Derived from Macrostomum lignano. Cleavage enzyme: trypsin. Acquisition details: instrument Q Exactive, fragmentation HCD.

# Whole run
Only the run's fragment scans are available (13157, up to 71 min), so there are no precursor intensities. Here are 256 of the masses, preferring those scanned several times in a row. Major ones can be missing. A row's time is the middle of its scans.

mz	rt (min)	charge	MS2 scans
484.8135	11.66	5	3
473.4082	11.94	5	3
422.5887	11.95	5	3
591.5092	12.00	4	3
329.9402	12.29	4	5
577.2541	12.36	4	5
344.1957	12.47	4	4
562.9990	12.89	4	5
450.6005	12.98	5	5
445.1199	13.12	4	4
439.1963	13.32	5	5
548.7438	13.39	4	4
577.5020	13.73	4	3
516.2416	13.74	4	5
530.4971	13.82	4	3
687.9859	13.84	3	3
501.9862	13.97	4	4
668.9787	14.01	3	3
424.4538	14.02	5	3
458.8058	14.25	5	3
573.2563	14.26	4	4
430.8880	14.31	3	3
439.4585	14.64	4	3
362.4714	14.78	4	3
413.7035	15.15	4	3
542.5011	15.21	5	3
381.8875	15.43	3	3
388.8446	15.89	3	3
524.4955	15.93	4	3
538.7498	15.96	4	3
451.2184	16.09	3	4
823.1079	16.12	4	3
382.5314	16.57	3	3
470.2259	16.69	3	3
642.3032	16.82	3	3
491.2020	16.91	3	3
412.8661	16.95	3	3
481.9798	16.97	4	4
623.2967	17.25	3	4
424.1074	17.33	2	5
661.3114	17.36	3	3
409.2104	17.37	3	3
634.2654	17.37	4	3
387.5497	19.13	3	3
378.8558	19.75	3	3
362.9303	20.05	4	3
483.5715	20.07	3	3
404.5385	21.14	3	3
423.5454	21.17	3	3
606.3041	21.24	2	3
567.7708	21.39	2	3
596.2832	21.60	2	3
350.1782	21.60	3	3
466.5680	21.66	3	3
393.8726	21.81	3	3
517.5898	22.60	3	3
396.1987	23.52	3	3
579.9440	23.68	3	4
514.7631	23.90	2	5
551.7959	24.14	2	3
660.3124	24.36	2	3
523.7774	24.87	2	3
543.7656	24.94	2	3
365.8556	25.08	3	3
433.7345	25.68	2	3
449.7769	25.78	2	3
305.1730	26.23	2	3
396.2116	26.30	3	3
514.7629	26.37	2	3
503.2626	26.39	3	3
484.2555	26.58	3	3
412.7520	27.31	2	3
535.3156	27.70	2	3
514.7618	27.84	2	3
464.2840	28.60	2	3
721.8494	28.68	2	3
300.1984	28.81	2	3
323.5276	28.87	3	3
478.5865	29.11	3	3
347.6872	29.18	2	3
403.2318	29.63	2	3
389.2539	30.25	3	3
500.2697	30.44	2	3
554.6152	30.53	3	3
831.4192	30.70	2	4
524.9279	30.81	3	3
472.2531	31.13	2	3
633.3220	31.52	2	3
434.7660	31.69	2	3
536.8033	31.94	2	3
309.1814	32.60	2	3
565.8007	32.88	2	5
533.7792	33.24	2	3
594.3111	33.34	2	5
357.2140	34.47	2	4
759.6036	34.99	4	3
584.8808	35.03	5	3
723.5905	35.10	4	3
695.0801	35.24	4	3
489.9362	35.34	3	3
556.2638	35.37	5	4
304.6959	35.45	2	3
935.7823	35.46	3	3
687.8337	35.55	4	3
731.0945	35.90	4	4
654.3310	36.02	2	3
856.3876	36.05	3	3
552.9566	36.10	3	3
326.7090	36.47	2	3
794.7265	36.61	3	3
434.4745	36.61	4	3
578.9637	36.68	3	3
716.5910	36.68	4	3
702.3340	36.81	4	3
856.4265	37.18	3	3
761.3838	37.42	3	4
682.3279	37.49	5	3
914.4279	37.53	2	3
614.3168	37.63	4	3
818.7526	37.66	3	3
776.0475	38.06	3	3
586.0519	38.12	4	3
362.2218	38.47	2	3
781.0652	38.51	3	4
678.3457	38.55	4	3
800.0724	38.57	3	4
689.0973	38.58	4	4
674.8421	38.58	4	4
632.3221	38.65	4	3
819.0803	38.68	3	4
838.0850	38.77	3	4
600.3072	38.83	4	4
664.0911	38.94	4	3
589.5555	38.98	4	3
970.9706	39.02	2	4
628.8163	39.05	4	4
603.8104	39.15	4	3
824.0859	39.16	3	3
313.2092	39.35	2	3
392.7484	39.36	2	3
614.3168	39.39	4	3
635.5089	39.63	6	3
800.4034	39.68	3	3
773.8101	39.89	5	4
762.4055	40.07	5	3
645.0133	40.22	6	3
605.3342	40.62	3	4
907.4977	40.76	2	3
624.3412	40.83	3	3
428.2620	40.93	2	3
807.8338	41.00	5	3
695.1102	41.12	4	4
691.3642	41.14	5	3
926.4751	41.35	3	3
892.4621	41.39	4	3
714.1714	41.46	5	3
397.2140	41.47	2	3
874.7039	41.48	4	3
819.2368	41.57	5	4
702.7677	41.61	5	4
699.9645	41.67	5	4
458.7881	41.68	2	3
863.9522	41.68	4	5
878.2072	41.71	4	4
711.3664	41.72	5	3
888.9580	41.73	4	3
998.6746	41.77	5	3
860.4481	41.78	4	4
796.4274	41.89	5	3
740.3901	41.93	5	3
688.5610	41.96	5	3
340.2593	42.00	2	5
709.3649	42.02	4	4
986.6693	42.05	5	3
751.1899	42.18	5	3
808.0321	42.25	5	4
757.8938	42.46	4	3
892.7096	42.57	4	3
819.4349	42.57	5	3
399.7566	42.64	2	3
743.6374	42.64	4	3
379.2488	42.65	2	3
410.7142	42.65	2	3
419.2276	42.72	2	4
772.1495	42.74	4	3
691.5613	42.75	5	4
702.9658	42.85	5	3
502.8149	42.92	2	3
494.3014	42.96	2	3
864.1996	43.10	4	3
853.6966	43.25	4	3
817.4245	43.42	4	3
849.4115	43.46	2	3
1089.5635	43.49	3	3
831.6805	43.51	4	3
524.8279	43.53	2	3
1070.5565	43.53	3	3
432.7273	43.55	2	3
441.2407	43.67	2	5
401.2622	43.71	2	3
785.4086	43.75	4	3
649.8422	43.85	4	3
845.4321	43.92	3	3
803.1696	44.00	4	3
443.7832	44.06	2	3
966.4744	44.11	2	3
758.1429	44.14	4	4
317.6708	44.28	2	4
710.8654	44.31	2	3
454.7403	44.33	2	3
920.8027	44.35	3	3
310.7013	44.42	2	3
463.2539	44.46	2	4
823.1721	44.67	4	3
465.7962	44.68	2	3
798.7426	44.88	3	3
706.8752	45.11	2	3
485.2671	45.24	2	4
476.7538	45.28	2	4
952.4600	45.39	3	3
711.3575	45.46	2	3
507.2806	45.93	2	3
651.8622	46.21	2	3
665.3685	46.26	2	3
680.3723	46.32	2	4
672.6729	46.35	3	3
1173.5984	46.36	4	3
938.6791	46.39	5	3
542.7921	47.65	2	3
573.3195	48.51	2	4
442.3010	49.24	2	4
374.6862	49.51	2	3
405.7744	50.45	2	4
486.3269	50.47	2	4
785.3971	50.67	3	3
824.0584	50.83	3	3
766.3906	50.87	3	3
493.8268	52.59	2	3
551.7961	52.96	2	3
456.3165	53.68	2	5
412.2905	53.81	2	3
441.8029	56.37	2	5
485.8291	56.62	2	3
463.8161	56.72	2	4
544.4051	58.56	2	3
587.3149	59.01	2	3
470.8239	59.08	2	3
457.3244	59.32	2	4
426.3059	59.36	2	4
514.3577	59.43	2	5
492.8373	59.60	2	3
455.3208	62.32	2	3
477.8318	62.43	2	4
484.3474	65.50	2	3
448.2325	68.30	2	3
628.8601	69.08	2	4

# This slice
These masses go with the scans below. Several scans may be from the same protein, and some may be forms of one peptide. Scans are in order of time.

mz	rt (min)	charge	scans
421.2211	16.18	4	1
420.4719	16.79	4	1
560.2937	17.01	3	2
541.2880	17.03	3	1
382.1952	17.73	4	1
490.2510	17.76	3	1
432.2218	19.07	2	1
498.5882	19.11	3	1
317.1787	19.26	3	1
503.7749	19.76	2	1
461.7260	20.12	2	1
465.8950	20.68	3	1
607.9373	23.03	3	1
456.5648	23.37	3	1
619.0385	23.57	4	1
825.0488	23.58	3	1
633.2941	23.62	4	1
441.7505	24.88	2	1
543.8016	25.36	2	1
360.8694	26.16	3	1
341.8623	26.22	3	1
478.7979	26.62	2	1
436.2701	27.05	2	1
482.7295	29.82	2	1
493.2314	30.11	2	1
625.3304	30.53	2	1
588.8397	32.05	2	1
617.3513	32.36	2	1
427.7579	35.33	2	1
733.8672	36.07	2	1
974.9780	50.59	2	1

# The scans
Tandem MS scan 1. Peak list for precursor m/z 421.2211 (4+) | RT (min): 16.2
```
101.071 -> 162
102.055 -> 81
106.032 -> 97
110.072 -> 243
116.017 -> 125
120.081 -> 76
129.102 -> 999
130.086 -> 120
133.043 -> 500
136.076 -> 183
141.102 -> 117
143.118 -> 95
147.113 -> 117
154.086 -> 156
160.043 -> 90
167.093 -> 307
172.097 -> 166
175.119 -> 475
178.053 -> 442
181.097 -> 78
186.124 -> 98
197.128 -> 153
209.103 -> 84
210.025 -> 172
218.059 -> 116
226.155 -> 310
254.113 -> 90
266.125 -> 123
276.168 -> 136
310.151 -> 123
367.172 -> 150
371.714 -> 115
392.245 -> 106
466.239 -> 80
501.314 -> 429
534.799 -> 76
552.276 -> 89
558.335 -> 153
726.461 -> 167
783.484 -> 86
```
Suggested sequence: [Carbamidomethyl]-TAHVIC[Carbamidomethyl]GC[Carbamidomethyl]PKPTKR
Probability: 0.20
Not ruled out: TAH[Carbamidomethyl]VIC[Carbamidomethyl]GC[Carbamidomethyl]PKPTKR, 0.15
Protein: GON domain-containing protein (A0A1I8G1P9), if the peptide is right
Fragment matches, assuming the first: {"Imm-H": 110.07, "Imm-C(cam)": 133.04, "y1": 175.12, "b3": 367.17, "b4": 466.24, "y4": 501.31, "y9++": 552.28, "y6": 726.46}

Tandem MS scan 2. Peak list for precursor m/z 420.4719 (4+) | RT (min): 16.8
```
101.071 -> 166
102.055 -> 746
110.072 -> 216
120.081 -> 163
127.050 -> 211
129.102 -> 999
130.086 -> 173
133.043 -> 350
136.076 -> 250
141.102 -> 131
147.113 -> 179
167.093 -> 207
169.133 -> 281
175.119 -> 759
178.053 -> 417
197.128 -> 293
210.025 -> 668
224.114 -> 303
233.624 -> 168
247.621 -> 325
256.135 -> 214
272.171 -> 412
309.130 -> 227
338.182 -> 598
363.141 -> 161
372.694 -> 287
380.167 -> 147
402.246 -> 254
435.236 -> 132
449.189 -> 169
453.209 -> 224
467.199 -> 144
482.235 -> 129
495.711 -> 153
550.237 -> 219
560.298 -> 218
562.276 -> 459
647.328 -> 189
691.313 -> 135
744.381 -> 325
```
Suggested sequence: KSTH[Carbamidomethyl]VPVEPSC[Carbamidomethyl]KPR
Probability: 0.35
Not ruled out: n/a
Protein: GON domain-containing protein (A0A1I8G1P9), if the peptide is right
Fragment matches: {"Imm-E": 102.06, "Imm-H": 110.07, "Imm-C(cam)": 133.04, "y1": 175.12, "b4-NH3++": 247.62, "b4++": 256.14, "y2": 272.17, "y6++": 372.69, "internal STH[Carbamidomethyl]V": 482.24, "y4": 560.30, "y5": 647.33, "y6": 744.38}

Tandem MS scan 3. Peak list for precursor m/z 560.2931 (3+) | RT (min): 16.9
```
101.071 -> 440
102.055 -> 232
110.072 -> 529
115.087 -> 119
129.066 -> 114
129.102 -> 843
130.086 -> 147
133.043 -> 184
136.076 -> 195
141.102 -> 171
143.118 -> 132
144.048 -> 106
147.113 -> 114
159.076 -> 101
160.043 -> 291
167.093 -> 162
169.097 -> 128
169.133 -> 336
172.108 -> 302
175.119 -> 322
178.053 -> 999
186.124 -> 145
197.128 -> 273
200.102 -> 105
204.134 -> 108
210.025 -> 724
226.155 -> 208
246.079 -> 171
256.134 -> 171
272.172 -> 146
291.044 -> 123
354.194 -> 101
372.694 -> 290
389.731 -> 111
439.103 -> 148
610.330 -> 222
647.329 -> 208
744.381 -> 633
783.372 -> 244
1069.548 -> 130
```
Suggested sequence: KSTH[Carbamidomethyl]VPVEPSC[Carbamidomethyl]KPR
Probability: 0.45
Not ruled out: [Carbamidomethyl]-KSTHVPVEPSC[Carbamidomethyl]KPR, 0.20; K[Carbamidomethyl]STHVPVEPSC[Carbamidomethyl]KPR, 0.05
Protein: GON domain-containing protein (A0A1I8G1P9), if the peptide is right
Fragment matches, assuming the first: {"Imm-E": 102.06, "Imm-H": 110.07, "Imm-C(cam)": 133.04, "y1": 175.12, "b4++": 256.13, "y2": 272.17, "b6++": 354.19, "y6++": 372.69, "b5": 610.33, "y5": 647.33, "y6": 744.38, "y9": 1069.55}

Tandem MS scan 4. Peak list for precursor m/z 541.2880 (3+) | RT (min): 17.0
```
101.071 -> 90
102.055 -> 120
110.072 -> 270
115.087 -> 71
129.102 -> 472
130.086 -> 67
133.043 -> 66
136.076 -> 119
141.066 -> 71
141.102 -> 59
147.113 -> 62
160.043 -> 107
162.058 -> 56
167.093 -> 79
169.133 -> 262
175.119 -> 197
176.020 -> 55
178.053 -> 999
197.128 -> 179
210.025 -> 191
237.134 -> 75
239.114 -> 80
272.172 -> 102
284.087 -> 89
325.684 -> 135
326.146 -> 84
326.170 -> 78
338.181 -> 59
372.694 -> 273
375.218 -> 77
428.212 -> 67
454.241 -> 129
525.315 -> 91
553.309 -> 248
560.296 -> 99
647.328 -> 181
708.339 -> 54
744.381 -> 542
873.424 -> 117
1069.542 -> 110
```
Suggested sequence: KSTHVPVEPSC[Carbamidomethyl]KPR
Probability: 0.99
Not ruled out: n/a
Protein: GON domain-containing protein (A0A1I8G1P9)
Fragment matches: {"Imm-E": 102.06, "Imm-H": 110.07, "Imm-C(cam)": 133.04, "internal VP-CO": 169.13, "y1": 175.12, "internal VP": 197.13, "internal HV": 237.13, "internal TH": 239.11, "y2": 272.17, "b6++": 325.68, "internal STH": 326.15, "internal PVE": 326.17, "internal THV": 338.18, "y6++": 372.69, "b7++": 375.22, "y7-H2O++": 428.21, "b4": 454.24, "a5": 525.32, "b5": 553.31, "y4": 560.30, "y5": 647.33, "y6": 744.38, "y7": 873.42, "y9": 1069.54}

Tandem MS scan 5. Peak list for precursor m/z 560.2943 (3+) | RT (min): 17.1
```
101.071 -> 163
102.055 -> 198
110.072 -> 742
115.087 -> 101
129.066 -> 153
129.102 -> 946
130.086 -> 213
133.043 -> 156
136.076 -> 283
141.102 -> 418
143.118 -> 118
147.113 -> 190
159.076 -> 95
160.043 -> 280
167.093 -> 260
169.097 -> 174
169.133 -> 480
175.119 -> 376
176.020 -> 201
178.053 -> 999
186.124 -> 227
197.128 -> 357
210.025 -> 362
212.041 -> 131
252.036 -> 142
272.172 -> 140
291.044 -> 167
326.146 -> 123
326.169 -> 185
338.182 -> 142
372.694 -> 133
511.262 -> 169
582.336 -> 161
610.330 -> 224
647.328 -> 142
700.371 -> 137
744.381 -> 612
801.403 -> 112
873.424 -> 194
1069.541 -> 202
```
Suggested sequence: KSTH[Carbamidomethyl]VPVEPSC[Carbamidomethyl]KPR
Probability: 0.35
Not ruled out: [Carbamidomethyl]-KSTHVPVEPSC[Carbamidomethyl]KPR, 0.30; K[Carbamidomethyl]STHVPVEPSC[Carbamidomethyl]KPR, 0.05
Protein: GON domain-containing protein (A0A1I8G1P9), if the peptide is right
Fragment matches, assuming the first: {"Imm-E": 102.06, "Imm-H": 110.07, "Imm-C(cam)": 133.04, "y1": 175.12, "y2": 272.17, "internal PVE": 326.17, "y6++": 372.69, "b4": 511.26, "a5": 582.34, "b5": 610.33, "y5": 647.33, "y6": 744.38, "y7": 873.42, "y9": 1069.54}

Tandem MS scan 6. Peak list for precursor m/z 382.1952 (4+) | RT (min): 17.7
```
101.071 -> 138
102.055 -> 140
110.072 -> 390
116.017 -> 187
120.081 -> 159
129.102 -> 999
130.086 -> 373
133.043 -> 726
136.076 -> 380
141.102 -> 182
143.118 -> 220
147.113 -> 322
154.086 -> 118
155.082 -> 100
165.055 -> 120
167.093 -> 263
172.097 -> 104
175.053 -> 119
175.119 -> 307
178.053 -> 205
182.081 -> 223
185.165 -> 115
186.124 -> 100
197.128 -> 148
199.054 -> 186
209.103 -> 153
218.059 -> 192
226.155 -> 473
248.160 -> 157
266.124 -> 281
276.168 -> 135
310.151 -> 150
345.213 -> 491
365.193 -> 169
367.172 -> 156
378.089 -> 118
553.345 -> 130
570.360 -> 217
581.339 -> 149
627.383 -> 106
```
Suggested sequence: TAH[Carbamidomethyl]VIC[Carbamidomethyl]GC[Carbamidomethyl]PKPTK
Probability: 0.25
Not ruled out: [Carbamidomethyl]-TAHVIC[Carbamidomethyl]GC[Carbamidomethyl]PKPTK, 0.10
Protein: GON domain-containing protein (A0A1I8G1P9), if the peptide is right
Fragment matches, assuming the first: {"Imm-H": 110.07, "y1-H2O": 129.10, "y1-NH3": 130.09, "Imm-C(cam)": 133.04, "y1": 147.11, "b2-H2O": 155.08, "y2": 248.16, "y3": 345.21, "internal AH[Carbamidomethyl]V": 365.19, "b3": 367.17, "internal C[Carbamidomethyl]GC[Carbamidomethyl]": 378.09, "y5": 570.36}

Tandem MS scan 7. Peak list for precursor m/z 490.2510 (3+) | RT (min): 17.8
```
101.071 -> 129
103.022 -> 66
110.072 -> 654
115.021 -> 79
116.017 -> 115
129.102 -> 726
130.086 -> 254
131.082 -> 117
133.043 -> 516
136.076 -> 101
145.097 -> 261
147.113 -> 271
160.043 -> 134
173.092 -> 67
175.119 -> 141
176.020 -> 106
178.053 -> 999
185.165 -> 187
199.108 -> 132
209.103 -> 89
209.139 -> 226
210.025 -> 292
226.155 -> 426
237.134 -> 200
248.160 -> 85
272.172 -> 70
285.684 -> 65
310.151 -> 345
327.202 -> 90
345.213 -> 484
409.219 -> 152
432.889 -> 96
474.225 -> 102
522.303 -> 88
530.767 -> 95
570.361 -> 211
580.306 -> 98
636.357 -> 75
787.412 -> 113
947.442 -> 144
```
Suggested sequence: TAHVIC[Carbamidomethyl]GC[Carbamidomethyl]PKPTK
Probability: 0.99
Not ruled out: n/a
Protein: GON domain-containing protein (A0A1I8G1P9)
Fragment matches: {"Imm-H": 110.07, "y1-H2O": 129.10, "y1-NH3": 130.09, "Imm-C(cam)": 133.04, "a2": 145.10, "y1": 147.11, "b2": 173.09, "internal PT": 199.11, "internal AH": 209.10, "internal HV-CO": 209.14, "internal PK": 226.16, "internal HV": 237.13, "y2": 248.16, "y5++": 285.68, "b3": 310.15, "y3-H2O": 327.20, "y3": 345.21, "b4": 409.22, "y11+++": 432.89, "y8++": 474.23, "b5": 522.30, "y9++": 530.77, "y5": 570.36, "y10++": 580.31, "y7": 787.41, "y8": 947.44}

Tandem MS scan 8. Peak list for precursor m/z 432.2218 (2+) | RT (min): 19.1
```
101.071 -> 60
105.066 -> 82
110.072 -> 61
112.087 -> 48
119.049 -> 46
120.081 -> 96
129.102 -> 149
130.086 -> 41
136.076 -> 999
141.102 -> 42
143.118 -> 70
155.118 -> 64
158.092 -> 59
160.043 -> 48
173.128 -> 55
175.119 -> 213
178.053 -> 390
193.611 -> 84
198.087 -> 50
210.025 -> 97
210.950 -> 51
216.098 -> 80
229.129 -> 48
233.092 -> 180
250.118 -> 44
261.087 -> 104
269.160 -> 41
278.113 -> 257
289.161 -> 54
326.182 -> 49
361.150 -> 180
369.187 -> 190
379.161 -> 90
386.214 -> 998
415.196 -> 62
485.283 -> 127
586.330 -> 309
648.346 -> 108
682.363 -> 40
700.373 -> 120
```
Suggested sequence: YNTVPGGR
Probability: 0.99
Not ruled out: n/a
Protein: GON domain-containing protein (A0A1I8G1P9)
Fragment matches: {"Imm-R-NH3": 112.09, "Imm-Y": 136.08, "y1-NH3": 158.09, "y1": 175.12, "y4++": 193.61, "internal NT-H2O": 198.09, "internal NT": 216.10, "a2": 250.12, "b2-NH3": 261.09, "b2": 278.11, "y3": 289.16, "b3-H2O": 361.15, "y4-NH3": 369.19, "b3": 379.16, "y4": 386.21, "y5": 485.28, "y6": 586.33, "y7-H2O": 682.36, "y7": 700.37}

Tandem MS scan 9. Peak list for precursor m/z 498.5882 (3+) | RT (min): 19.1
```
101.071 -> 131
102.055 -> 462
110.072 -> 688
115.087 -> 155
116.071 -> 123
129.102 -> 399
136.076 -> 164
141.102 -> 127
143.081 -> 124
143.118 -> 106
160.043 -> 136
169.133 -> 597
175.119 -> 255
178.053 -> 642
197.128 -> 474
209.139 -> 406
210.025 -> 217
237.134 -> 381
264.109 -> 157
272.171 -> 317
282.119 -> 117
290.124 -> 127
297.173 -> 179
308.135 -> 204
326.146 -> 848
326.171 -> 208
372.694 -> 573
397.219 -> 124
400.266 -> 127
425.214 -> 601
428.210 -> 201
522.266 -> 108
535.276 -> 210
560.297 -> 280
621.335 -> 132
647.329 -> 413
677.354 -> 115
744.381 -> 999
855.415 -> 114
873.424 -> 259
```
Compared with scan 4, this peptide measures about 128.10 Da lighter. Shared peaks include scan 4's y1, y2, y4, y5, y6, y6++ and y7. Shifted by that mass: that scan's b4 to 326.15 (b3 here), b5 to 425.21 (b4 here).
Suggested sequence: STHVPVEPSC[Carbamidomethyl]KPR
Probability: 0.99
Not ruled out: n/a
Protein: GON domain-containing protein (A0A1I8G1P9)
Fragment matches: {"Imm-E": 102.06, "Imm-H": 110.07, "internal VP-CO": 169.13, "y1": 175.12, "internal VP": 197.13, "internal HV-CO": 209.14, "internal HV": 237.13, "y2": 272.17, "b3-H2O": 308.14, "b3": 326.15, "internal PVE": 326.17, "y6++": 372.69, "a4": 397.22, "y3": 400.27, "b4": 425.21, "y7-H2O++": 428.21, "b5": 522.27, "y9++": 535.28, "y4": 560.30, "b6": 621.34, "y5": 647.33, "y6": 744.38, "y7-H2O": 855.42, "y7": 873.42}

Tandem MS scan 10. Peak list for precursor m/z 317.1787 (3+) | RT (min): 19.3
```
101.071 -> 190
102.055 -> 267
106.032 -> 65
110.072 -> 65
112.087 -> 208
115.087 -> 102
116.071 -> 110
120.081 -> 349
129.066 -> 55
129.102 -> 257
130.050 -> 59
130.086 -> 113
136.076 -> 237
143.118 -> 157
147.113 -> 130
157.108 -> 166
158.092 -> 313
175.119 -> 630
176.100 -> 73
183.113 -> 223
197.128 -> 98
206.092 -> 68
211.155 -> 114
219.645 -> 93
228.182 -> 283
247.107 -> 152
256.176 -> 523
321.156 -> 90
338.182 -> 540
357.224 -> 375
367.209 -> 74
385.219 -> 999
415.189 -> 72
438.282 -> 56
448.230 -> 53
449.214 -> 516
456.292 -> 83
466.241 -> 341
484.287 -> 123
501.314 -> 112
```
Suggested sequence: RVEVQYR
Probability: 0.99
Not ruled out: n/a
Protein: GON domain-containing protein (A0A1I8G1P9)
Fragment matches: {"Imm-Q": 101.07, "Imm-E": 102.06, "Imm-R-NH3": 112.09, "b2-NH3++": 120.08, "Imm-Y": 136.08, "y1-H2O": 157.11, "y1-NH3": 158.09, "y1": 175.12, "a2": 228.18, "b2": 256.18, "y2-NH3": 321.16, "y2": 338.18, "a3": 357.22, "b3-H2O": 367.21, "b3": 385.22, "y3-H2O": 448.23, "y3-NH3": 449.21, "a4": 456.29, "y3": 466.24, "b4": 484.29}

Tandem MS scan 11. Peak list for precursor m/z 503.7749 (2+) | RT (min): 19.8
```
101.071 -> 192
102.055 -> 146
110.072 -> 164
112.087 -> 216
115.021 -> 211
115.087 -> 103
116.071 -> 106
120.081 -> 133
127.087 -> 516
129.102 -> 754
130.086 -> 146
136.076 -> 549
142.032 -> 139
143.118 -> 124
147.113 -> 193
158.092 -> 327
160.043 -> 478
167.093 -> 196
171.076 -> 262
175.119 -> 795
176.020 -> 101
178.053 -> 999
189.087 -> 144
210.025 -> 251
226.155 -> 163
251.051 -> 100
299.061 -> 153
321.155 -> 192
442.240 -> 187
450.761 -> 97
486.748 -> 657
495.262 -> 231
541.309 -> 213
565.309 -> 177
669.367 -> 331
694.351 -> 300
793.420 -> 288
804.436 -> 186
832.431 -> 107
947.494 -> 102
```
Compared with scan 10, this peptide measures about 57.02 Da heavier. The peaks in common include scan 10's y1. Shifted by that mass: that scan's b3 to 442.24, b4 to 541.31.
Suggested sequence: [Carbamidomethyl]-RVEVQYR
Probability: 0.80
Not ruled out: n/a
Protein: GON domain-containing protein (A0A1I8G1P9), if the peptide is right
Fragment matches: {"Imm-Q": 101.07, "Imm-E": 102.06, "Imm-R-NH3": 112.09, "Imm-Y": 136.08, "y1-NH3": 158.09, "y1": 175.12, "y2-NH3": 321.16, "b3": 442.24, "prec-NH3++": 495.26, "b4": 541.31, "y4": 565.31, "b5": 669.37, "y5": 694.35, "y6": 793.42, "a6": 804.44, "b6": 832.43}

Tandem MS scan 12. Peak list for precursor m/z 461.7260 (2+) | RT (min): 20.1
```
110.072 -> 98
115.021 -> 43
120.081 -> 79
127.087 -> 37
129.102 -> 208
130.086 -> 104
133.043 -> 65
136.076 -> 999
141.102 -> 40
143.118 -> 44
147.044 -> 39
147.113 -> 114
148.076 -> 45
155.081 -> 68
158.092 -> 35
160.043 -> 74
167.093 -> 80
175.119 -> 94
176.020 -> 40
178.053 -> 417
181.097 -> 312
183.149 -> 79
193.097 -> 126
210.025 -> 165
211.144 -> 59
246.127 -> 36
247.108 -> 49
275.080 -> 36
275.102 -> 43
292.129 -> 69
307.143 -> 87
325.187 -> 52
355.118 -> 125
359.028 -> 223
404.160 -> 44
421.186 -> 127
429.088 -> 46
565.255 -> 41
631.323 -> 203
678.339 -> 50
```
Suggested sequence: YQPINC[Carbamidomethyl]K
Probability: 0.60
Not ruled out: n/a
Protein: GON domain-containing protein (A0A1I8G1P9), if the peptide is right
Fragment matches: {"y1-H2O": 129.10, "y1-NH3": 130.09, "Imm-C(cam)": 133.04, "Imm-Y": 136.08, "y1": 147.11, "b2-NH3": 275.10, "b2": 292.13, "y2": 307.14, "internal PIN": 325.19, "y3-NH3": 404.16, "y3": 421.19, "y5": 631.32}

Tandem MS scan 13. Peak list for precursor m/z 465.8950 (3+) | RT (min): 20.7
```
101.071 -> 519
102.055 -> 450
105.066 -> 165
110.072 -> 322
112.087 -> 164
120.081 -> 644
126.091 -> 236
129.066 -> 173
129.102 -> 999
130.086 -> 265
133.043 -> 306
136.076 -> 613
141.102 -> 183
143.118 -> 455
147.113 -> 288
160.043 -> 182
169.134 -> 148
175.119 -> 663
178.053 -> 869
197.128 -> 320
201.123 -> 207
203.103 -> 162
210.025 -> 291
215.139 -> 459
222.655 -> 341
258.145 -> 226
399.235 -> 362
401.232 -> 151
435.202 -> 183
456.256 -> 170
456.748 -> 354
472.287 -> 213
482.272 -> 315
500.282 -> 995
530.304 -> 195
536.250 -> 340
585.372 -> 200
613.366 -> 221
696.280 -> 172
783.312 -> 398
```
Suggested sequence: RLETISC[Carbamidomethyl]TC[Carbamidomethyl]QK
Probability: 0.99
Not ruled out: n/a
Protein: GON domain-containing protein (A0A1I8G1P9)
Fragment matches: {"Imm-Q": 101.07, "Imm-E": 102.06, "Imm-R-NH3": 112.09, "y1-H2O": 129.10, "y1-NH3": 130.09, "Imm-C(cam)": 133.04, "y1": 147.11, "y2-NH3": 258.15, "b3": 399.24, "y3": 435.20, "a4": 472.29, "b4-H2O": 482.27, "b4": 500.28, "y4": 536.25, "a5": 585.37, "b5": 613.37, "y5": 696.28, "y6": 783.31}

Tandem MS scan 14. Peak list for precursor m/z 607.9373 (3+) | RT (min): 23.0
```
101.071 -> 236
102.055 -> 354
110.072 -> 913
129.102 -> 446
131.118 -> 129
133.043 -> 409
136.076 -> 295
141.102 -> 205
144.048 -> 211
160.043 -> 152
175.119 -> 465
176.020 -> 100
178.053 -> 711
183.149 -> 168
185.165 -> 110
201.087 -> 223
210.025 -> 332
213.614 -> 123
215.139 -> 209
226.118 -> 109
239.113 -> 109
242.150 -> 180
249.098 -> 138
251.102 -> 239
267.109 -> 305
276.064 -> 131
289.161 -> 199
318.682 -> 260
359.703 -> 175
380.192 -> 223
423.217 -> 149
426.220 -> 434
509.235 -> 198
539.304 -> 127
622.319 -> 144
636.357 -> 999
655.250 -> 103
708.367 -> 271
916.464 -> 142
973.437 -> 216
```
Suggested sequence: IEHEIC[Carbamidomethyl]DC[Carbamidomethyl]EPIHNR
Probability: 0.99
Not ruled out: n/a
Protein: GON domain-containing protein (A0A1I8G1P9)
Fragment matches: {"Imm-E": 102.06, "Imm-H": 110.07, "Imm-C(cam)": 133.04, "y1": 175.12, "y3++": 213.61, "a2": 215.14, "internal EH-CO": 239.11, "internal EH-H2O": 249.10, "internal EH": 267.11, "internal C[Carbamidomethyl]D": 276.06, "y2": 289.16, "y5++": 318.68, "b3": 380.19, "y3": 426.22, "b4": 509.24, "y4": 539.30, "b5": 622.32, "y5": 636.36}

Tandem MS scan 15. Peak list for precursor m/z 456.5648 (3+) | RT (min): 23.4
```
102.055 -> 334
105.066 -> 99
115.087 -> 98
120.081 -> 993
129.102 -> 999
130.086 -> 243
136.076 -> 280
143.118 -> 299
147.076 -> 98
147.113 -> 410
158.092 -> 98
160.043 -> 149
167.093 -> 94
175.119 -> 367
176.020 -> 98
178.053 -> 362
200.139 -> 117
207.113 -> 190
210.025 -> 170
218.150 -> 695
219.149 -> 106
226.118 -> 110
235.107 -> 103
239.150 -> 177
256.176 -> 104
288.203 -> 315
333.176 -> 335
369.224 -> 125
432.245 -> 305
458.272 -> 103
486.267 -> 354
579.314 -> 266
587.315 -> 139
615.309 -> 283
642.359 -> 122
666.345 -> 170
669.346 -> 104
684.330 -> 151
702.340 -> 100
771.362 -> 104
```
Suggested sequence: VRTEESSFVDAK
Probability: 0.99
Not ruled out: n/a
Protein: GON domain-containing protein (A0A1I8G1P9)
Fragment matches: {"Imm-E": 102.06, "b2-NH3++": 120.08, "y1-H2O": 129.10, "y1-NH3": 130.09, "y1": 147.11, "y3++": 167.09, "y2-H2O": 200.14, "internal SF-CO": 207.11, "y2": 218.15, "internal SF": 235.11, "b2-NH3": 239.15, "b2": 256.18, "y3": 333.18, "y4": 432.25, "a4": 458.27, "b4": 486.27, "y5": 579.31, "a5": 587.32, "b5": 615.31, "y6": 666.35, "b6-H2O": 684.33, "b6": 702.34, "b7-H2O": 771.36}

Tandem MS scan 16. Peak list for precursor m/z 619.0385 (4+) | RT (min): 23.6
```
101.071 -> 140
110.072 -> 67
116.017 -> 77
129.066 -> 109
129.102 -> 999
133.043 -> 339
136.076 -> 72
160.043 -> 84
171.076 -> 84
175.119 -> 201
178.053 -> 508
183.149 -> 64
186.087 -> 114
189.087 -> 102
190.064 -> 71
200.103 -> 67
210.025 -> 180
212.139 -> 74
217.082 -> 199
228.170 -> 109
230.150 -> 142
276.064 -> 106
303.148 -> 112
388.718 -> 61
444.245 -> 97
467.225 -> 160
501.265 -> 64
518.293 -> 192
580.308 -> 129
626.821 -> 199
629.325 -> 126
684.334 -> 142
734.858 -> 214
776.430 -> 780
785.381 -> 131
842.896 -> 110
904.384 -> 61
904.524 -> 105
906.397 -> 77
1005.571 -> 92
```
Suggested sequence: KVSEGQC[Carbamidomethyl]DTTDSC[Carbamidomethyl]TKPVIYER
Probability: 0.99
Not ruled out: n/a
Protein: GON domain-containing protein (A0A1I8G1P9)
Fragment matches: {"Imm-Q": 101.07, "Imm-C(cam)": 133.04, "Imm-Y": 136.08, "y1": 175.12, "internal GQ": 186.09, "internal SE-CO": 189.09, "internal TK-H2O": 212.14, "internal SE": 217.08, "b2": 228.17, "internal TK": 230.15, "internal C[Carbamidomethyl]D": 276.06, "y6++": 388.72, "b4": 444.25, "y3": 467.23, "b5": 501.27, "y4": 580.31, "y10++": 626.82, "b6": 629.33, "y11++": 684.33, "y12++": 734.86, "y6": 776.43, "y13++": 785.38, "y14++": 842.90, "b8": 904.38, "y7": 904.52, "y8": 1005.57}

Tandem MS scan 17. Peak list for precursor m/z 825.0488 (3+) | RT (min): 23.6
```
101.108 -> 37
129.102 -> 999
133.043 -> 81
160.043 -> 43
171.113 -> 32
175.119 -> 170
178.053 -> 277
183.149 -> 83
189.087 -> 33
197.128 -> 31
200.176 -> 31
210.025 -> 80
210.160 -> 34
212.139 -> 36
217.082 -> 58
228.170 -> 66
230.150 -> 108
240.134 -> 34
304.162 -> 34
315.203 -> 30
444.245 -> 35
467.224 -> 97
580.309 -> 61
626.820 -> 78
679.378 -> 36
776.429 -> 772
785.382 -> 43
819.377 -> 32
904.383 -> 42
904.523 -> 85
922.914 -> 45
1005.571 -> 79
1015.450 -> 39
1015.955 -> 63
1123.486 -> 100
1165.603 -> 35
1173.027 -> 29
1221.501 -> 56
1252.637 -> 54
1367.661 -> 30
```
The same neutral mass as scan 16, in a different charge state and at about the same time. The peaks in common include scan 16's y1, y3, y4, y6, y7, y8, y10++ and y13++.
Suggested sequence: KVSEGQC[Carbamidomethyl]DTTDSC[Carbamidomethyl]TKPVIYER
Probability: 0.99
Not ruled out: n/a
Protein: GON domain-containing protein (A0A1I8G1P9)
Fragment matches: {"a1": 101.11, "Imm-C(cam)": 133.04, "y1": 175.12, "internal SE-CO": 189.09, "internal PV": 197.13, "a2": 200.18, "b2-H2O": 210.16, "internal TK-H2O": 212.14, "internal SE": 217.08, "b2": 228.17, "internal TK": 230.15, "y2": 304.16, "b3": 315.20, "b4": 444.25, "y3": 467.22, "y4": 580.31, "y10++": 626.82, "y5": 679.38, "y6": 776.43, "y13++": 785.38, "prec-NH3+++": 819.38, "b8": 904.38, "y7": 904.52, "y15++": 922.91, "y8": 1005.57, "y17++": 1015.45, "y17++ iso1": 1015.96, "y19++": 1123.49, "y9": 1165.60, "y20++": 1173.03, "b11": 1221.50, "y10": 1252.64, "y11": 1367.66}

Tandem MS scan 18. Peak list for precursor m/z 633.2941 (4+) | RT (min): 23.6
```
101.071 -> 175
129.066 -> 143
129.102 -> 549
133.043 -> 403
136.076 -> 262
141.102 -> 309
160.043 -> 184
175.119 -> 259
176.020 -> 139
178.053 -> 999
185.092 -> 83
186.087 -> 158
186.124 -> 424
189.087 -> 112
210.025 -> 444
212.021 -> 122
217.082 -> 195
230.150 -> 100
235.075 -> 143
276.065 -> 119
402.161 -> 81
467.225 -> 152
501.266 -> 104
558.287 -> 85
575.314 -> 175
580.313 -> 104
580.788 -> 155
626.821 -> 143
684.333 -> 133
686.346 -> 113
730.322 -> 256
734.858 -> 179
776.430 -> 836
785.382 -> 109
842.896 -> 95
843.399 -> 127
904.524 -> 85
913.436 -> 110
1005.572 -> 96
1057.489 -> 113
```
Against scan 16, this peptide measures about 57.02 Da heavier. The peaks in common include that scan's y6, y7, y8, y10++, y11++, y12++, y13++ and y14++. Shifted by that mass: scan 16's b4 to 501.27, b5 to 558.29, b6 to 686.35.
Suggested sequence: [Carbamidomethyl]-KVSEGQC[Carbamidomethyl]DTTDSC[Carbamidomethyl]TKPVIYER
Probability: 0.60
Not ruled out: K[Carbamidomethyl]VSEGQC[Carbamidomethyl]DTTDSC[Carbamidomethyl]TKPVIYER, 0.10; KVSE[Carbamidomethyl]GQC[Carbamidomethyl]DTTDSC[Carbamidomethyl]TKPVIYER, 0.10
Protein: GON domain-containing protein (A0A1I8G1P9), if the peptide is right
Fragment matches, assuming the first: {"Imm-Q": 101.07, "Imm-C(cam)": 133.04, "Imm-Y": 136.08, "y1": 175.12, "b1": 186.12, "internal SEGQ": 402.16, "y3": 467.23, "b4": 501.27, "b5": 558.29, "y4": 580.31, "y10++": 626.82, "y11++": 684.33, "b6": 686.35, "y12++": 734.86, "y6": 776.43, "y13++": 785.38, "y14++": 842.90, "y14++ iso1": 843.40, "y7": 904.52, "y8": 1005.57}

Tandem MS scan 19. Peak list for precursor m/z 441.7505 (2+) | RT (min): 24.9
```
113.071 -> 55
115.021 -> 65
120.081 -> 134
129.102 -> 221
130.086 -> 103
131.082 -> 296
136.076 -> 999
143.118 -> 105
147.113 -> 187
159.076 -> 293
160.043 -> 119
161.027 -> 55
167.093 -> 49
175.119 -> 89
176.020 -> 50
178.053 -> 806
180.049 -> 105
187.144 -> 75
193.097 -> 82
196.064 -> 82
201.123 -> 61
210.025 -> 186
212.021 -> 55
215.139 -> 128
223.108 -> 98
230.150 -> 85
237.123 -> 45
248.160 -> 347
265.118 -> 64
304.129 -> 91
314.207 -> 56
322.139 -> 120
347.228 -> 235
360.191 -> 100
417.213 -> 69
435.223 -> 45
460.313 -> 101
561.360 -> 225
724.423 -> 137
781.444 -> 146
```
Suggested sequence: TGYTIVTK
Probability: 0.99
Not ruled out: n/a
Protein: GON domain-containing protein (A0A1I8G1P9)
Fragment matches: {"y1-H2O": 129.10, "y1-NH3": 130.09, "a2": 131.08, "Imm-Y": 136.08, "y1": 147.11, "b2": 159.08, "internal TI-CO": 187.14, "internal VT": 201.12, "internal TI": 215.14, "y2-H2O": 230.15, "internal YT-CO": 237.12, "y2": 248.16, "internal YT": 265.12, "b3-H2O": 304.13, "internal TIV": 314.21, "b3": 322.14, "y3": 347.23, "internal GYTI": 435.22, "y4": 460.31, "y5": 561.36, "y6": 724.42, "y7": 781.44}

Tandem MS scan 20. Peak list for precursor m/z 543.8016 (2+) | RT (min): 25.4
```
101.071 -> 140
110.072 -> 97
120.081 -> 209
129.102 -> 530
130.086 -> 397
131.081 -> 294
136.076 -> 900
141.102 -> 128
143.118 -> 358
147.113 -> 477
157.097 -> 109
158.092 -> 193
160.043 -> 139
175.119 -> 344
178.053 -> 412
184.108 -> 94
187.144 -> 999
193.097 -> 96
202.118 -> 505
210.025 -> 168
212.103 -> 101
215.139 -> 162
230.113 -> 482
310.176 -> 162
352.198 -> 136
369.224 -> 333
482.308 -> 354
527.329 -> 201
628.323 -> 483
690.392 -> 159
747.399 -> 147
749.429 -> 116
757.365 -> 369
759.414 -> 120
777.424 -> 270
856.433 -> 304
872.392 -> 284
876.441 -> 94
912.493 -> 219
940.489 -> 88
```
Suggested sequence: [Carbamidomethyl]-RVTIYSYK
Probability: 0.30
Not ruled out: n/a
Protein: GON domain-containing protein (A0A1I8G1P9), if the peptide is right
Fragment matches: {"y1-H2O": 129.10, "y1-NH3": 130.09, "Imm-Y": 136.08, "y1": 147.11, "y2": 310.18, "b4": 527.33, "b5": 690.39, "a6": 749.43, "b6-H2O": 759.41, "b6": 777.42, "a7": 912.49, "b7": 940.49}

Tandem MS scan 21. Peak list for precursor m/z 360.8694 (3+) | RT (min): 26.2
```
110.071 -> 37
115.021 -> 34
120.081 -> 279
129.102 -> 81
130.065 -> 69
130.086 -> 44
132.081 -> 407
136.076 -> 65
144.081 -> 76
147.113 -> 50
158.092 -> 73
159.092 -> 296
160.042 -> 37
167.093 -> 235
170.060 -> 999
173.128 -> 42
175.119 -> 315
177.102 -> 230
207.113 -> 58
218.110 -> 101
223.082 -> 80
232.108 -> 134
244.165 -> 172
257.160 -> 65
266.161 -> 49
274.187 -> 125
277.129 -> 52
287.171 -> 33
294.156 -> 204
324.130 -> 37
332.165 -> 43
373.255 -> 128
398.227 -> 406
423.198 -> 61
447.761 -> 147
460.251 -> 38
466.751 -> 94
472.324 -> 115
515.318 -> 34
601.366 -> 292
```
Suggested sequence: WVH[Carbamidomethyl]EVVVR
Probability: 0.90
Not ruled out: n/a
Protein: GON domain-containing protein (A0A1I8G1P9)
Fragment matches: {"Imm-H": 110.07, "y1-NH3": 158.09, "Imm-W": 159.09, "y1": 175.12, "y2-NH3": 257.16, "y2": 274.19, "y3": 373.26, "y6++": 398.23, "internal VH[Carbamidomethyl]E": 423.20, "y7++": 447.76, "y4": 472.32, "y5": 601.37}

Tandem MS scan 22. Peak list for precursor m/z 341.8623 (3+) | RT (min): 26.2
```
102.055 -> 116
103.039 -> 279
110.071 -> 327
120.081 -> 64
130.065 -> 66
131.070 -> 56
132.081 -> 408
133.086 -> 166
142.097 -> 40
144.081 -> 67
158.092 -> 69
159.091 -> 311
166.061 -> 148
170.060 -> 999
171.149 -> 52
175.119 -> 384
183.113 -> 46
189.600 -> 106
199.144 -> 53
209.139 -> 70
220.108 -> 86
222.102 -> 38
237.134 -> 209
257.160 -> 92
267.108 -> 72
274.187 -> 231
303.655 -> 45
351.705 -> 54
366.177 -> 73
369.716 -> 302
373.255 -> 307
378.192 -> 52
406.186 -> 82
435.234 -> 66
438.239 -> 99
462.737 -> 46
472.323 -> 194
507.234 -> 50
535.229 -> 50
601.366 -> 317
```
Relative to scan 21, this peptide measures about 57.02 Da lighter. The peaks in common include scan 21's y1, y2, y3, y4 and y5. Moved by the same mass, divided by the ion's charge: scan 21's y6++ to 369.72.
Suggested sequence: WVHEVVVR
Probability: 0.99
Not ruled out: n/a
Protein: GON domain-containing protein (A0A1I8G1P9)
Fragment matches: {"Imm-E": 102.06, "Imm-H": 110.07, "y1-NH3": 158.09, "Imm-W": 159.09, "internal VV-CO": 171.15, "y1": 175.12, "internal VV": 199.14, "internal VH-CO": 209.14, "internal VH": 237.13, "y2-NH3": 257.16, "internal HE": 267.11, "y2": 274.19, "internal VHE": 366.18, "y6++": 369.72, "y3": 373.26, "y4": 472.32, "y5": 601.37}

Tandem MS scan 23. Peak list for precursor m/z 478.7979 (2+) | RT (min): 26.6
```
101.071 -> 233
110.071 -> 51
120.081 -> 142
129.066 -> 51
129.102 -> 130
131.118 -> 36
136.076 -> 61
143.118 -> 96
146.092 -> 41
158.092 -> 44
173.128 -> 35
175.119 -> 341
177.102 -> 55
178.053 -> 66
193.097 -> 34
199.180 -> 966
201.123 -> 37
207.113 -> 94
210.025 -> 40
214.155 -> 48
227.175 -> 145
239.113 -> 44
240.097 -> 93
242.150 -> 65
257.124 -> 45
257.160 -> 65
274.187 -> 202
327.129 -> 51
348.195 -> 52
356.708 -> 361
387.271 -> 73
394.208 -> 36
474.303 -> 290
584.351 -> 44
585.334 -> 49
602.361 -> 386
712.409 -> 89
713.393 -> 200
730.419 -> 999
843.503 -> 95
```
Suggested sequence: LIQQSIVR
Probability: 0.99
Not ruled out: n/a
Protein: GON domain-containing protein (A0A1I8G1P9)
Fragment matches: {"Imm-Q": 101.07, "y1-NH3": 158.09, "internal SI-CO": 173.13, "y1": 175.12, "a2": 199.18, "internal SI": 201.12, "internal IQ-CO": 214.16, "b2": 227.18, "internal IQ": 242.15, "internal QQ": 257.12, "y2-NH3": 257.16, "y2": 274.19, "y6-H2O++": 356.71, "y3": 387.27, "y4": 474.30, "y5-H2O": 584.35, "y5-NH3": 585.33, "y5": 602.36, "y6-H2O": 712.41, "y6-NH3": 713.39, "y6": 730.42, "y7": 843.50}

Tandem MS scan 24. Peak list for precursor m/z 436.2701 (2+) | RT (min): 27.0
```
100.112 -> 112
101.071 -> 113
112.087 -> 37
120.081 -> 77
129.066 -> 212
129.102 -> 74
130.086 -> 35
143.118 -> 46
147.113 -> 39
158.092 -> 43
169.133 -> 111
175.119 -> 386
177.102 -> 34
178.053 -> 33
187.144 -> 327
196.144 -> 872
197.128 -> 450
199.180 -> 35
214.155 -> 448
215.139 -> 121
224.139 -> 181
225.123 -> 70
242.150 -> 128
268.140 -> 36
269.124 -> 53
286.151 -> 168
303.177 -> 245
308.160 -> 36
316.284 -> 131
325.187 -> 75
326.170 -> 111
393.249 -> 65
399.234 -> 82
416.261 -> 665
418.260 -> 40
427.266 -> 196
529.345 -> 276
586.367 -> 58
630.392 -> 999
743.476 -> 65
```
Suggested sequence: QITIIQR
Probability: 0.99
Not ruled out: n/a
Protein: GON domain-containing protein (A0A1I8G1P9)
Fragment matches: {"a1": 101.07, "Imm-R-NH3": 112.09, "y1-NH3": 158.09, "y1": 175.12, "internal IT-CO": 187.14, "internal IT-H2O": 197.13, "a2": 214.16, "internal IT": 215.14, "b2-H2O": 224.14, "b2-NH3": 225.12, "b2": 242.15, "y2-NH3": 286.15, "y2": 303.18, "b3-H2O": 325.19, "b3-NH3": 326.17, "y3-NH3": 399.23, "y3": 416.26, "prec-H2O++": 427.27, "y4": 529.35, "y5": 630.39, "y6": 743.48}

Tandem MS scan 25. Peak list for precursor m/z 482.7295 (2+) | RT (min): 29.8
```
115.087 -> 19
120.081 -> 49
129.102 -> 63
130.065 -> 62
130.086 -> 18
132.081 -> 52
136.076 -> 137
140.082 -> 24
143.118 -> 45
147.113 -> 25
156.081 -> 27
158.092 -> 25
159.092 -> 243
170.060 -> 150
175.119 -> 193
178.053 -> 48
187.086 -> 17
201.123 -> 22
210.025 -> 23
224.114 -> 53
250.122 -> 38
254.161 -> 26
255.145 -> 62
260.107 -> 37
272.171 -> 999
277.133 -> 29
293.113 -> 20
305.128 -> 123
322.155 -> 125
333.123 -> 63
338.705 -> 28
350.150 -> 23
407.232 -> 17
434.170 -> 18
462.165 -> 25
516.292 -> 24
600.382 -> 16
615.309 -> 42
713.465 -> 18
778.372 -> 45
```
Suggested sequence: WYEVDPR
Probability: 0.98
Not ruled out: n/a
Protein: GON domain-containing protein (A0A1I8G1P9)
Fragment matches: {"Imm-Y": 136.08, "y1-NH3": 158.09, "Imm-W": 159.09, "y1": 175.12, "y2-H2O": 254.16, "y2-NH3": 255.15, "y2": 272.17, "internal YE": 293.11, "a2": 322.16, "b2": 350.15, "y5": 615.31, "y6": 778.37}

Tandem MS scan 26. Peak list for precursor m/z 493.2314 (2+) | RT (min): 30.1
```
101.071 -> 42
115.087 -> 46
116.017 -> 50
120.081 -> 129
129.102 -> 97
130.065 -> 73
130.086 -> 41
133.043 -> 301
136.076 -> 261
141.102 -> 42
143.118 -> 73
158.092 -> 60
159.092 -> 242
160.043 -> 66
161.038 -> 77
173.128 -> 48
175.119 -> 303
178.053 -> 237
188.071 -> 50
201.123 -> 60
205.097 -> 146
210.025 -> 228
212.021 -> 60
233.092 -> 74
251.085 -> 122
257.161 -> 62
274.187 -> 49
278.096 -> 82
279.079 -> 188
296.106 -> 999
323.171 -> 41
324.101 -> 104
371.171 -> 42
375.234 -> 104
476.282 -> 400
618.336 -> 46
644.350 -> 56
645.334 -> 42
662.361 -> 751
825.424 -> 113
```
Suggested sequence: C[Carbamidomethyl]YWTTVR
Probability: 0.99
Not ruled out: n/a
Protein: GON domain-containing protein (A0A1I8G1P9)
Fragment matches: {"a1": 133.04, "Imm-Y": 136.08, "y1-NH3": 158.09, "Imm-W": 159.09, "internal TV-CO": 173.13, "y1": 175.12, "internal TV": 201.12, "y2-NH3": 257.16, "y2": 274.19, "a2": 296.11, "y5-NH3++": 323.17, "b2": 324.10, "y3": 375.23, "y4": 476.28, "y5-H2O": 644.35, "y5-NH3": 645.33, "y5": 662.36, "y6": 825.42}

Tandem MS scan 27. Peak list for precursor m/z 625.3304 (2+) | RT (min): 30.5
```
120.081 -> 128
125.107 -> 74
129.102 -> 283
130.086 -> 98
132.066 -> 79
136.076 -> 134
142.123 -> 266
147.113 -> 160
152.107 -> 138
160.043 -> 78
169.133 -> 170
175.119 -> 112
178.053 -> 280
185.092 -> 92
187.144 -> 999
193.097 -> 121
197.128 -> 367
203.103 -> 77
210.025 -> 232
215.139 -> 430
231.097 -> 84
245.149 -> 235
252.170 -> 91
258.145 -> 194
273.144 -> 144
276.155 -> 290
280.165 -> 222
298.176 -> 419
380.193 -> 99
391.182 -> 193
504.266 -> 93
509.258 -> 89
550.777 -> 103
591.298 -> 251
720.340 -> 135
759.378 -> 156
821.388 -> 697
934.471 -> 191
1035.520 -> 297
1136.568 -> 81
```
Suggested sequence: LTTITESLDEK
Probability: 0.99
Not ruled out: n/a
Protein: GON domain-containing protein (A0A1I8G1P9)
Fragment matches: {"y1-H2O": 129.10, "y1-NH3": 130.09, "y1": 147.11, "internal TT-H2O": 185.09, "a2": 187.14, "b2-H2O": 197.13, "internal TT": 203.10, "b2": 215.14, "internal TE": 231.10, "y2-H2O": 258.15, "y2": 276.16, "b3-H2O": 298.18, "y3": 391.18, "y4": 504.27, "y9-H2O++": 509.26, "y5": 591.30, "y6": 720.34, "y7": 821.39, "y8": 934.47, "y9": 1035.52, "y10": 1136.57}

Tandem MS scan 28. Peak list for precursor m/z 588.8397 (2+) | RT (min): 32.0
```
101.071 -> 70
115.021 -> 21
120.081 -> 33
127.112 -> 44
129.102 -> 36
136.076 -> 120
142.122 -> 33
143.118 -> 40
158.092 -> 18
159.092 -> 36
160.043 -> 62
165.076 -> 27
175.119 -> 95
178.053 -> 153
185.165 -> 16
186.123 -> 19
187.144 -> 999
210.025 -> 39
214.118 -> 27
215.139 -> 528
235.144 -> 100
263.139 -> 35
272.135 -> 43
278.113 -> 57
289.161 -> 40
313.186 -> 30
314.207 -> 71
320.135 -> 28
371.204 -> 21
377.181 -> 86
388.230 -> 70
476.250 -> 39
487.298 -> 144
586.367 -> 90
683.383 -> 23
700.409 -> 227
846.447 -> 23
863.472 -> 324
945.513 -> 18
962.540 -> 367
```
Suggested sequence: TIVYNVVVNR
Probability: 0.99
Not ruled out: n/a
Protein: GON domain-containing protein (A0A1I8G1P9)
Fragment matches: {"Imm-Y": 136.08, "y1-NH3": 158.09, "y1": 175.12, "internal NV-CO": 186.12, "a2": 187.14, "internal NV": 214.12, "b2": 215.14, "internal VY-CO": 235.14, "internal VY": 263.14, "y2-NH3": 272.14, "internal YN": 278.11, "y2": 289.16, "internal NVV": 313.19, "b3": 314.21, "y3-NH3": 371.20, "internal VYN": 377.18, "y3": 388.23, "internal VYNV": 476.25, "y4": 487.30, "y5": 586.37, "y6-NH3": 683.38, "y6": 700.41, "y7-NH3": 846.45, "y7": 863.47, "y8-NH3": 945.51, "y8": 962.54}

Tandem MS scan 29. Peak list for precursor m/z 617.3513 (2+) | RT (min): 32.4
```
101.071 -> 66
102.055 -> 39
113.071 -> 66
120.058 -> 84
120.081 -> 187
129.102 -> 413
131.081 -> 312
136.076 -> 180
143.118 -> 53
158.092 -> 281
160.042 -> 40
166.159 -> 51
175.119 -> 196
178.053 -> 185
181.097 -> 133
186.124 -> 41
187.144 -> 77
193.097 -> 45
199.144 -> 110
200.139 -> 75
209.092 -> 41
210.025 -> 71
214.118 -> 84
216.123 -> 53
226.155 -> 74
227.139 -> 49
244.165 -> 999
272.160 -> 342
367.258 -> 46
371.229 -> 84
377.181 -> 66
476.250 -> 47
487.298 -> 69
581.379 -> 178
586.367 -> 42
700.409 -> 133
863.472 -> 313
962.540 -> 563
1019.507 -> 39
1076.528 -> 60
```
Compared with scan 28, the neutral mass is about 57.02 Da heavier. The peaks in common include that scan's y1, y4, y5, y6, y7 and y8. Shifted by that mass: that scan's b2 to 272.16, b3 to 371.23.
Suggested sequence: [Carbamidomethyl]-TIVYNVVVNR
Probability: 0.55
Not ruled out: n/a
Protein: GON domain-containing protein (A0A1I8G1P9), if the peptide is right
Fragment matches: {"a1": 131.08, "Imm-Y": 136.08, "y1-NH3": 158.09, "y1": 175.12, "internal NV-CO": 186.12, "internal VV": 199.14, "internal NV": 214.12, "a2": 244.17, "b2": 272.16, "b3": 371.23, "internal VYN": 377.18, "internal VYNV": 476.25, "y4": 487.30, "y5": 586.37, "y6": 700.41, "y7": 863.47, "y8": 962.54}

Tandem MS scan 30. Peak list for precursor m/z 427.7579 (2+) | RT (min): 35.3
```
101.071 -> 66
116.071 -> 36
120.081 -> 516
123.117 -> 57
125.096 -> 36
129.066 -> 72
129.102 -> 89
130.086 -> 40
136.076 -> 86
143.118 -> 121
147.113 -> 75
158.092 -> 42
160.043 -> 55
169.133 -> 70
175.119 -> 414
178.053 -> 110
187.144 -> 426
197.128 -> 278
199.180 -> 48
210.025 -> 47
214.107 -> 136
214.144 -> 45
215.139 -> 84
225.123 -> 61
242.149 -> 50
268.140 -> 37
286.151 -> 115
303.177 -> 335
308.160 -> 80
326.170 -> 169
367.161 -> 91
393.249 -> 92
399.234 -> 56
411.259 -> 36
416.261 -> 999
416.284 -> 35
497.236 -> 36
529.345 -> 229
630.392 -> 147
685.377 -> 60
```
Compared with scan 24, the neutral mass is about 17.02 Da lighter. Recurring here: scan 24's y1, y2, y3, y4 and y5. Moved by the same mass: that scan's b2 to 225.12.
Suggested sequence: [Gln->pyro-Glu]-QITIIQR
Probability: 0.99
Not ruled out: n/a
Protein: GON domain-containing protein (A0A1I8G1P9)
Fragment matches: {"Imm-Q": 101.07, "y1-NH3": 158.09, "y1": 175.12, "internal IT-CO": 187.14, "a2": 197.13, "internal IT": 215.14, "b2": 225.12, "internal IQ": 242.15, "y2-NH3": 286.15, "y2": 303.18, "b3-H2O": 308.16, "b3": 326.17, "y3-NH3": 399.23, "y3": 416.26, "y4": 529.35, "y5": 630.39}

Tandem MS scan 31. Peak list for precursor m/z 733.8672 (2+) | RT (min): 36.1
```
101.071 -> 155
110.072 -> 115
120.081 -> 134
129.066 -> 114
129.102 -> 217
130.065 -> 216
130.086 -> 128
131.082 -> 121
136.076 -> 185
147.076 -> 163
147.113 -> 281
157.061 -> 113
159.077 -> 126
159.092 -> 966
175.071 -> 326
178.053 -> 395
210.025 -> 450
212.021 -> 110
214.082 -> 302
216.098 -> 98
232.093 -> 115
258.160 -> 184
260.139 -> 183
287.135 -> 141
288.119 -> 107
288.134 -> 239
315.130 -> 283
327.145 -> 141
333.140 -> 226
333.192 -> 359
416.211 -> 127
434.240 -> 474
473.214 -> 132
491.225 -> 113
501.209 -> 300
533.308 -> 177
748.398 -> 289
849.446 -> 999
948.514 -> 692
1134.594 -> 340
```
Suggested sequence: SSGTWVTSQVTWK
Probability: 0.99
Not ruled out: n/a
Protein: GON domain-containing protein (A0A1I8G1P9)
Fragment matches: {"Imm-Q": 101.07, "y1-H2O": 129.10, "y1-NH3": 130.09, "internal GT-CO": 131.08, "a2": 147.08, "y1": 147.11, "b2-H2O": 157.06, "internal GT": 159.08, "Imm-W": 159.09, "b2": 175.07, "b3-H2O": 214.08, "internal SQ": 216.10, "b3": 232.09, "internal TW-CO": 260.14, "internal TW": 288.13, "b4-H2O": 315.13, "b4": 333.14, "y2": 333.19, "internal VTSQ": 416.21, "y3": 434.24, "b5-H2O": 501.21, "y4": 533.31, "y6": 748.40, "y7": 849.45, "y8": 948.51, "y9": 1134.59}

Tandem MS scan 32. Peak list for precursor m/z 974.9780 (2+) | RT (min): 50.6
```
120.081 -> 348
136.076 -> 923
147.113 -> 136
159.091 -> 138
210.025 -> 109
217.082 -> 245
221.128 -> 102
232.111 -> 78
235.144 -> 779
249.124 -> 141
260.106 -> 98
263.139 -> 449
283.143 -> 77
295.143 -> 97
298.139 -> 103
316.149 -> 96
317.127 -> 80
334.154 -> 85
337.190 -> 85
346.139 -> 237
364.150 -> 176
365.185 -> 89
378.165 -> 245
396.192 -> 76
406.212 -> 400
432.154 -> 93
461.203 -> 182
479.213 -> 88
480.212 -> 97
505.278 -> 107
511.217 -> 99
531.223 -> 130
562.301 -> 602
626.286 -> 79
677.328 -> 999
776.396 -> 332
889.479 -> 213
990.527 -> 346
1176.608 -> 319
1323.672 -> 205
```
Suggested sequence: YVDTFFWTLVN[Deamidated]GVC[Carbamidomethyl]VK
Probability: 0.99
Not ruled out: n/a
Protein: GON domain-containing protein (A0A1I8G1P9)
Fragment matches: {"Imm-F": 120.08, "Imm-Y": 136.08, "y1": 147.11, "Imm-W": 159.09, "internal DT": 217.08, "internal TF-CO": 221.13, "internal VC[Carbamidomethyl]-CO": 232.11, "a2": 235.14, "internal TF": 249.12, "internal VC[Carbamidomethyl]": 260.11, "b2": 263.14, "internal FF": 295.14, "internal VDT-H2O": 298.14, "internal VDT": 316.15, "internal GVC[Carbamidomethyl]": 317.13, "internal FW": 334.15, "internal DTF-H2O": 346.14, "internal DTF": 364.15, "b3": 378.17, "internal TFF": 396.19, "y3": 406.21, "internal N[Deamidated]GVC[Carbamidomethyl]": 432.15, "b4-H2O": 461.20, "b4": 479.21, "y4": 505.28, "internal DTFF": 511.22, "y5": 562.30, "b5": 626.29, "y6": 677.33, "y7": 776.40, "y8": 889.48, "y9": 990.53, "y10": 1176.61, "y11": 1323.67}

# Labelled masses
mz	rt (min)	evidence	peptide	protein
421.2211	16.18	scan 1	[Carbamidomethyl]-TAHVIC[Carbamidomethyl]GC[Carbamidomethyl]PKPTKR (only a guess)	GON domain-containing protein (A0A1I8G1P9), if the peptide is right
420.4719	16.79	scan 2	KSTH[Carbamidomethyl]VPVEPSC[Carbamidomethyl]KPR (only a guess)	GON domain-containing protein (A0A1I8G1P9), if the peptide is right
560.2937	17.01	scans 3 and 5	KSTH[Carbamidomethyl]VPVEPSC[Carbamidomethyl]KPR (only a guess)	GON domain-containing protein (A0A1I8G1P9), if the peptide is right
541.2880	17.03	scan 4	KSTHVPVEPSC[Carbamidomethyl]KPR	GON domain-containing protein (A0A1I8G1P9)
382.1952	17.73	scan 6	TAH[Carbamidomethyl]VIC[Carbamidomethyl]GC[Carbamidomethyl]PKPTK (only a guess)	GON domain-containing protein (A0A1I8G1P9), if the peptide is right
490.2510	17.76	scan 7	TAHVIC[Carbamidomethyl]GC[Carbamidomethyl]PKPTK	GON domain-containing protein (A0A1I8G1P9)
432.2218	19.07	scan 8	YNTVPGGR	GON domain-containing protein (A0A1I8G1P9)
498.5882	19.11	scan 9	STHVPVEPSC[Carbamidomethyl]KPR	GON domain-containing protein (A0A1I8G1P9)
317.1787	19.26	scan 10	RVEVQYR	GON domain-containing protein (A0A1I8G1P9)
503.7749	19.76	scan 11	[Carbamidomethyl]-RVEVQYR (uncertain)	GON domain-containing protein (A0A1I8G1P9), if the peptide is right
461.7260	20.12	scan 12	YQPINC[Carbamidomethyl]K (uncertain)	GON domain-containing protein (A0A1I8G1P9), if the peptide is right
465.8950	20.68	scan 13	RLETISC[Carbamidomethyl]TC[Carbamidomethyl]QK	GON domain-containing protein (A0A1I8G1P9)
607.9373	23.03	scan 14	IEHEIC[Carbamidomethyl]DC[Carbamidomethyl]EPIHNR	GON domain-containing protein (A0A1I8G1P9)
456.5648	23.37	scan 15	VRTEESSFVDAK	GON domain-containing protein (A0A1I8G1P9)
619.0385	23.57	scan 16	KVSEGQC[Carbamidomethyl]DTTDSC[Carbamidomethyl]TKPVIYER	GON domain-containing protein (A0A1I8G1P9)
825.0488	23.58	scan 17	KVSEGQC[Carbamidomethyl]DTTDSC[Carbamidomethyl]TKPVIYER	GON domain-containing protein (A0A1I8G1P9)
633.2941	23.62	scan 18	[Carbamidomethyl]-KVSEGQC[Carbamidomethyl]DTTDSC[Carbamidomethyl]TKPVIYER (uncertain)	GON domain-containing protein (A0A1I8G1P9), if the peptide is right
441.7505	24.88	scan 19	TGYTIVTK	GON domain-containing protein (A0A1I8G1P9)
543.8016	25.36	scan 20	[Carbamidomethyl]-RVTIYSYK (only a guess)	GON domain-containing protein (A0A1I8G1P9), if the peptide is right
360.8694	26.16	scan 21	WVH[Carbamidomethyl]EVVVR	GON domain-containing protein (A0A1I8G1P9)
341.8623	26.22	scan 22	WVHEVVVR	GON domain-containing protein (A0A1I8G1P9)
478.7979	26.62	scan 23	LIQQSIVR	GON domain-containing protein (A0A1I8G1P9)
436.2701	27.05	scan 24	QITIIQR	GON domain-containing protein (A0A1I8G1P9)
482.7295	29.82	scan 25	WYEVDPR	GON domain-containing protein (A0A1I8G1P9)
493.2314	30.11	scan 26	C[Carbamidomethyl]YWTTVR	GON domain-containing protein (A0A1I8G1P9)
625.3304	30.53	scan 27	LTTITESLDEK	GON domain-containing protein (A0A1I8G1P9)
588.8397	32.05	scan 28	TIVYNVVVNR	GON domain-containing protein (A0A1I8G1P9)
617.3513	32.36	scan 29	[Carbamidomethyl]-TIVYNVVVNR (uncertain)	GON domain-containing protein (A0A1I8G1P9), if the peptide is right
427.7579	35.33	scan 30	[Gln->pyro-Glu]-QITIIQR	GON domain-containing protein (A0A1I8G1P9)
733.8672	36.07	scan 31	SSGTWVTSQVTWK	GON domain-containing protein (A0A1I8G1P9)
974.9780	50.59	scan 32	YVDTFFWTLVN[Deamidated]GVC[Carbamidomethyl]VK	GON domain-containing protein (A0A1I8G1P9)

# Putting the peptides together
- Scans 4, 7, 8, 9, 10, 13, 14, 15, 16, 17, 19, 21, 22, 23, 24, 25, 26, 27, 28, 30, 31 and 32: 19 peptides of GON domain-containing protein (A0A1I8G1P9). These scans cover residues 1283-1290, 1424-1430, 1631-1638, 1768-1775, 1835-1845, 1889-1901, 1945-1956, 1961-1970, 2049-2062, 2075-2090, 2120-2126, 2159-2166, 2324-2344, 2380-2392, 2432-2438, 2449-2455, 2481-2491 and 2500-2513 of its 4800 residues. Scans 1, 2, 3, 5, 6, 11, 12, 18, 20 and 29 may belong here too.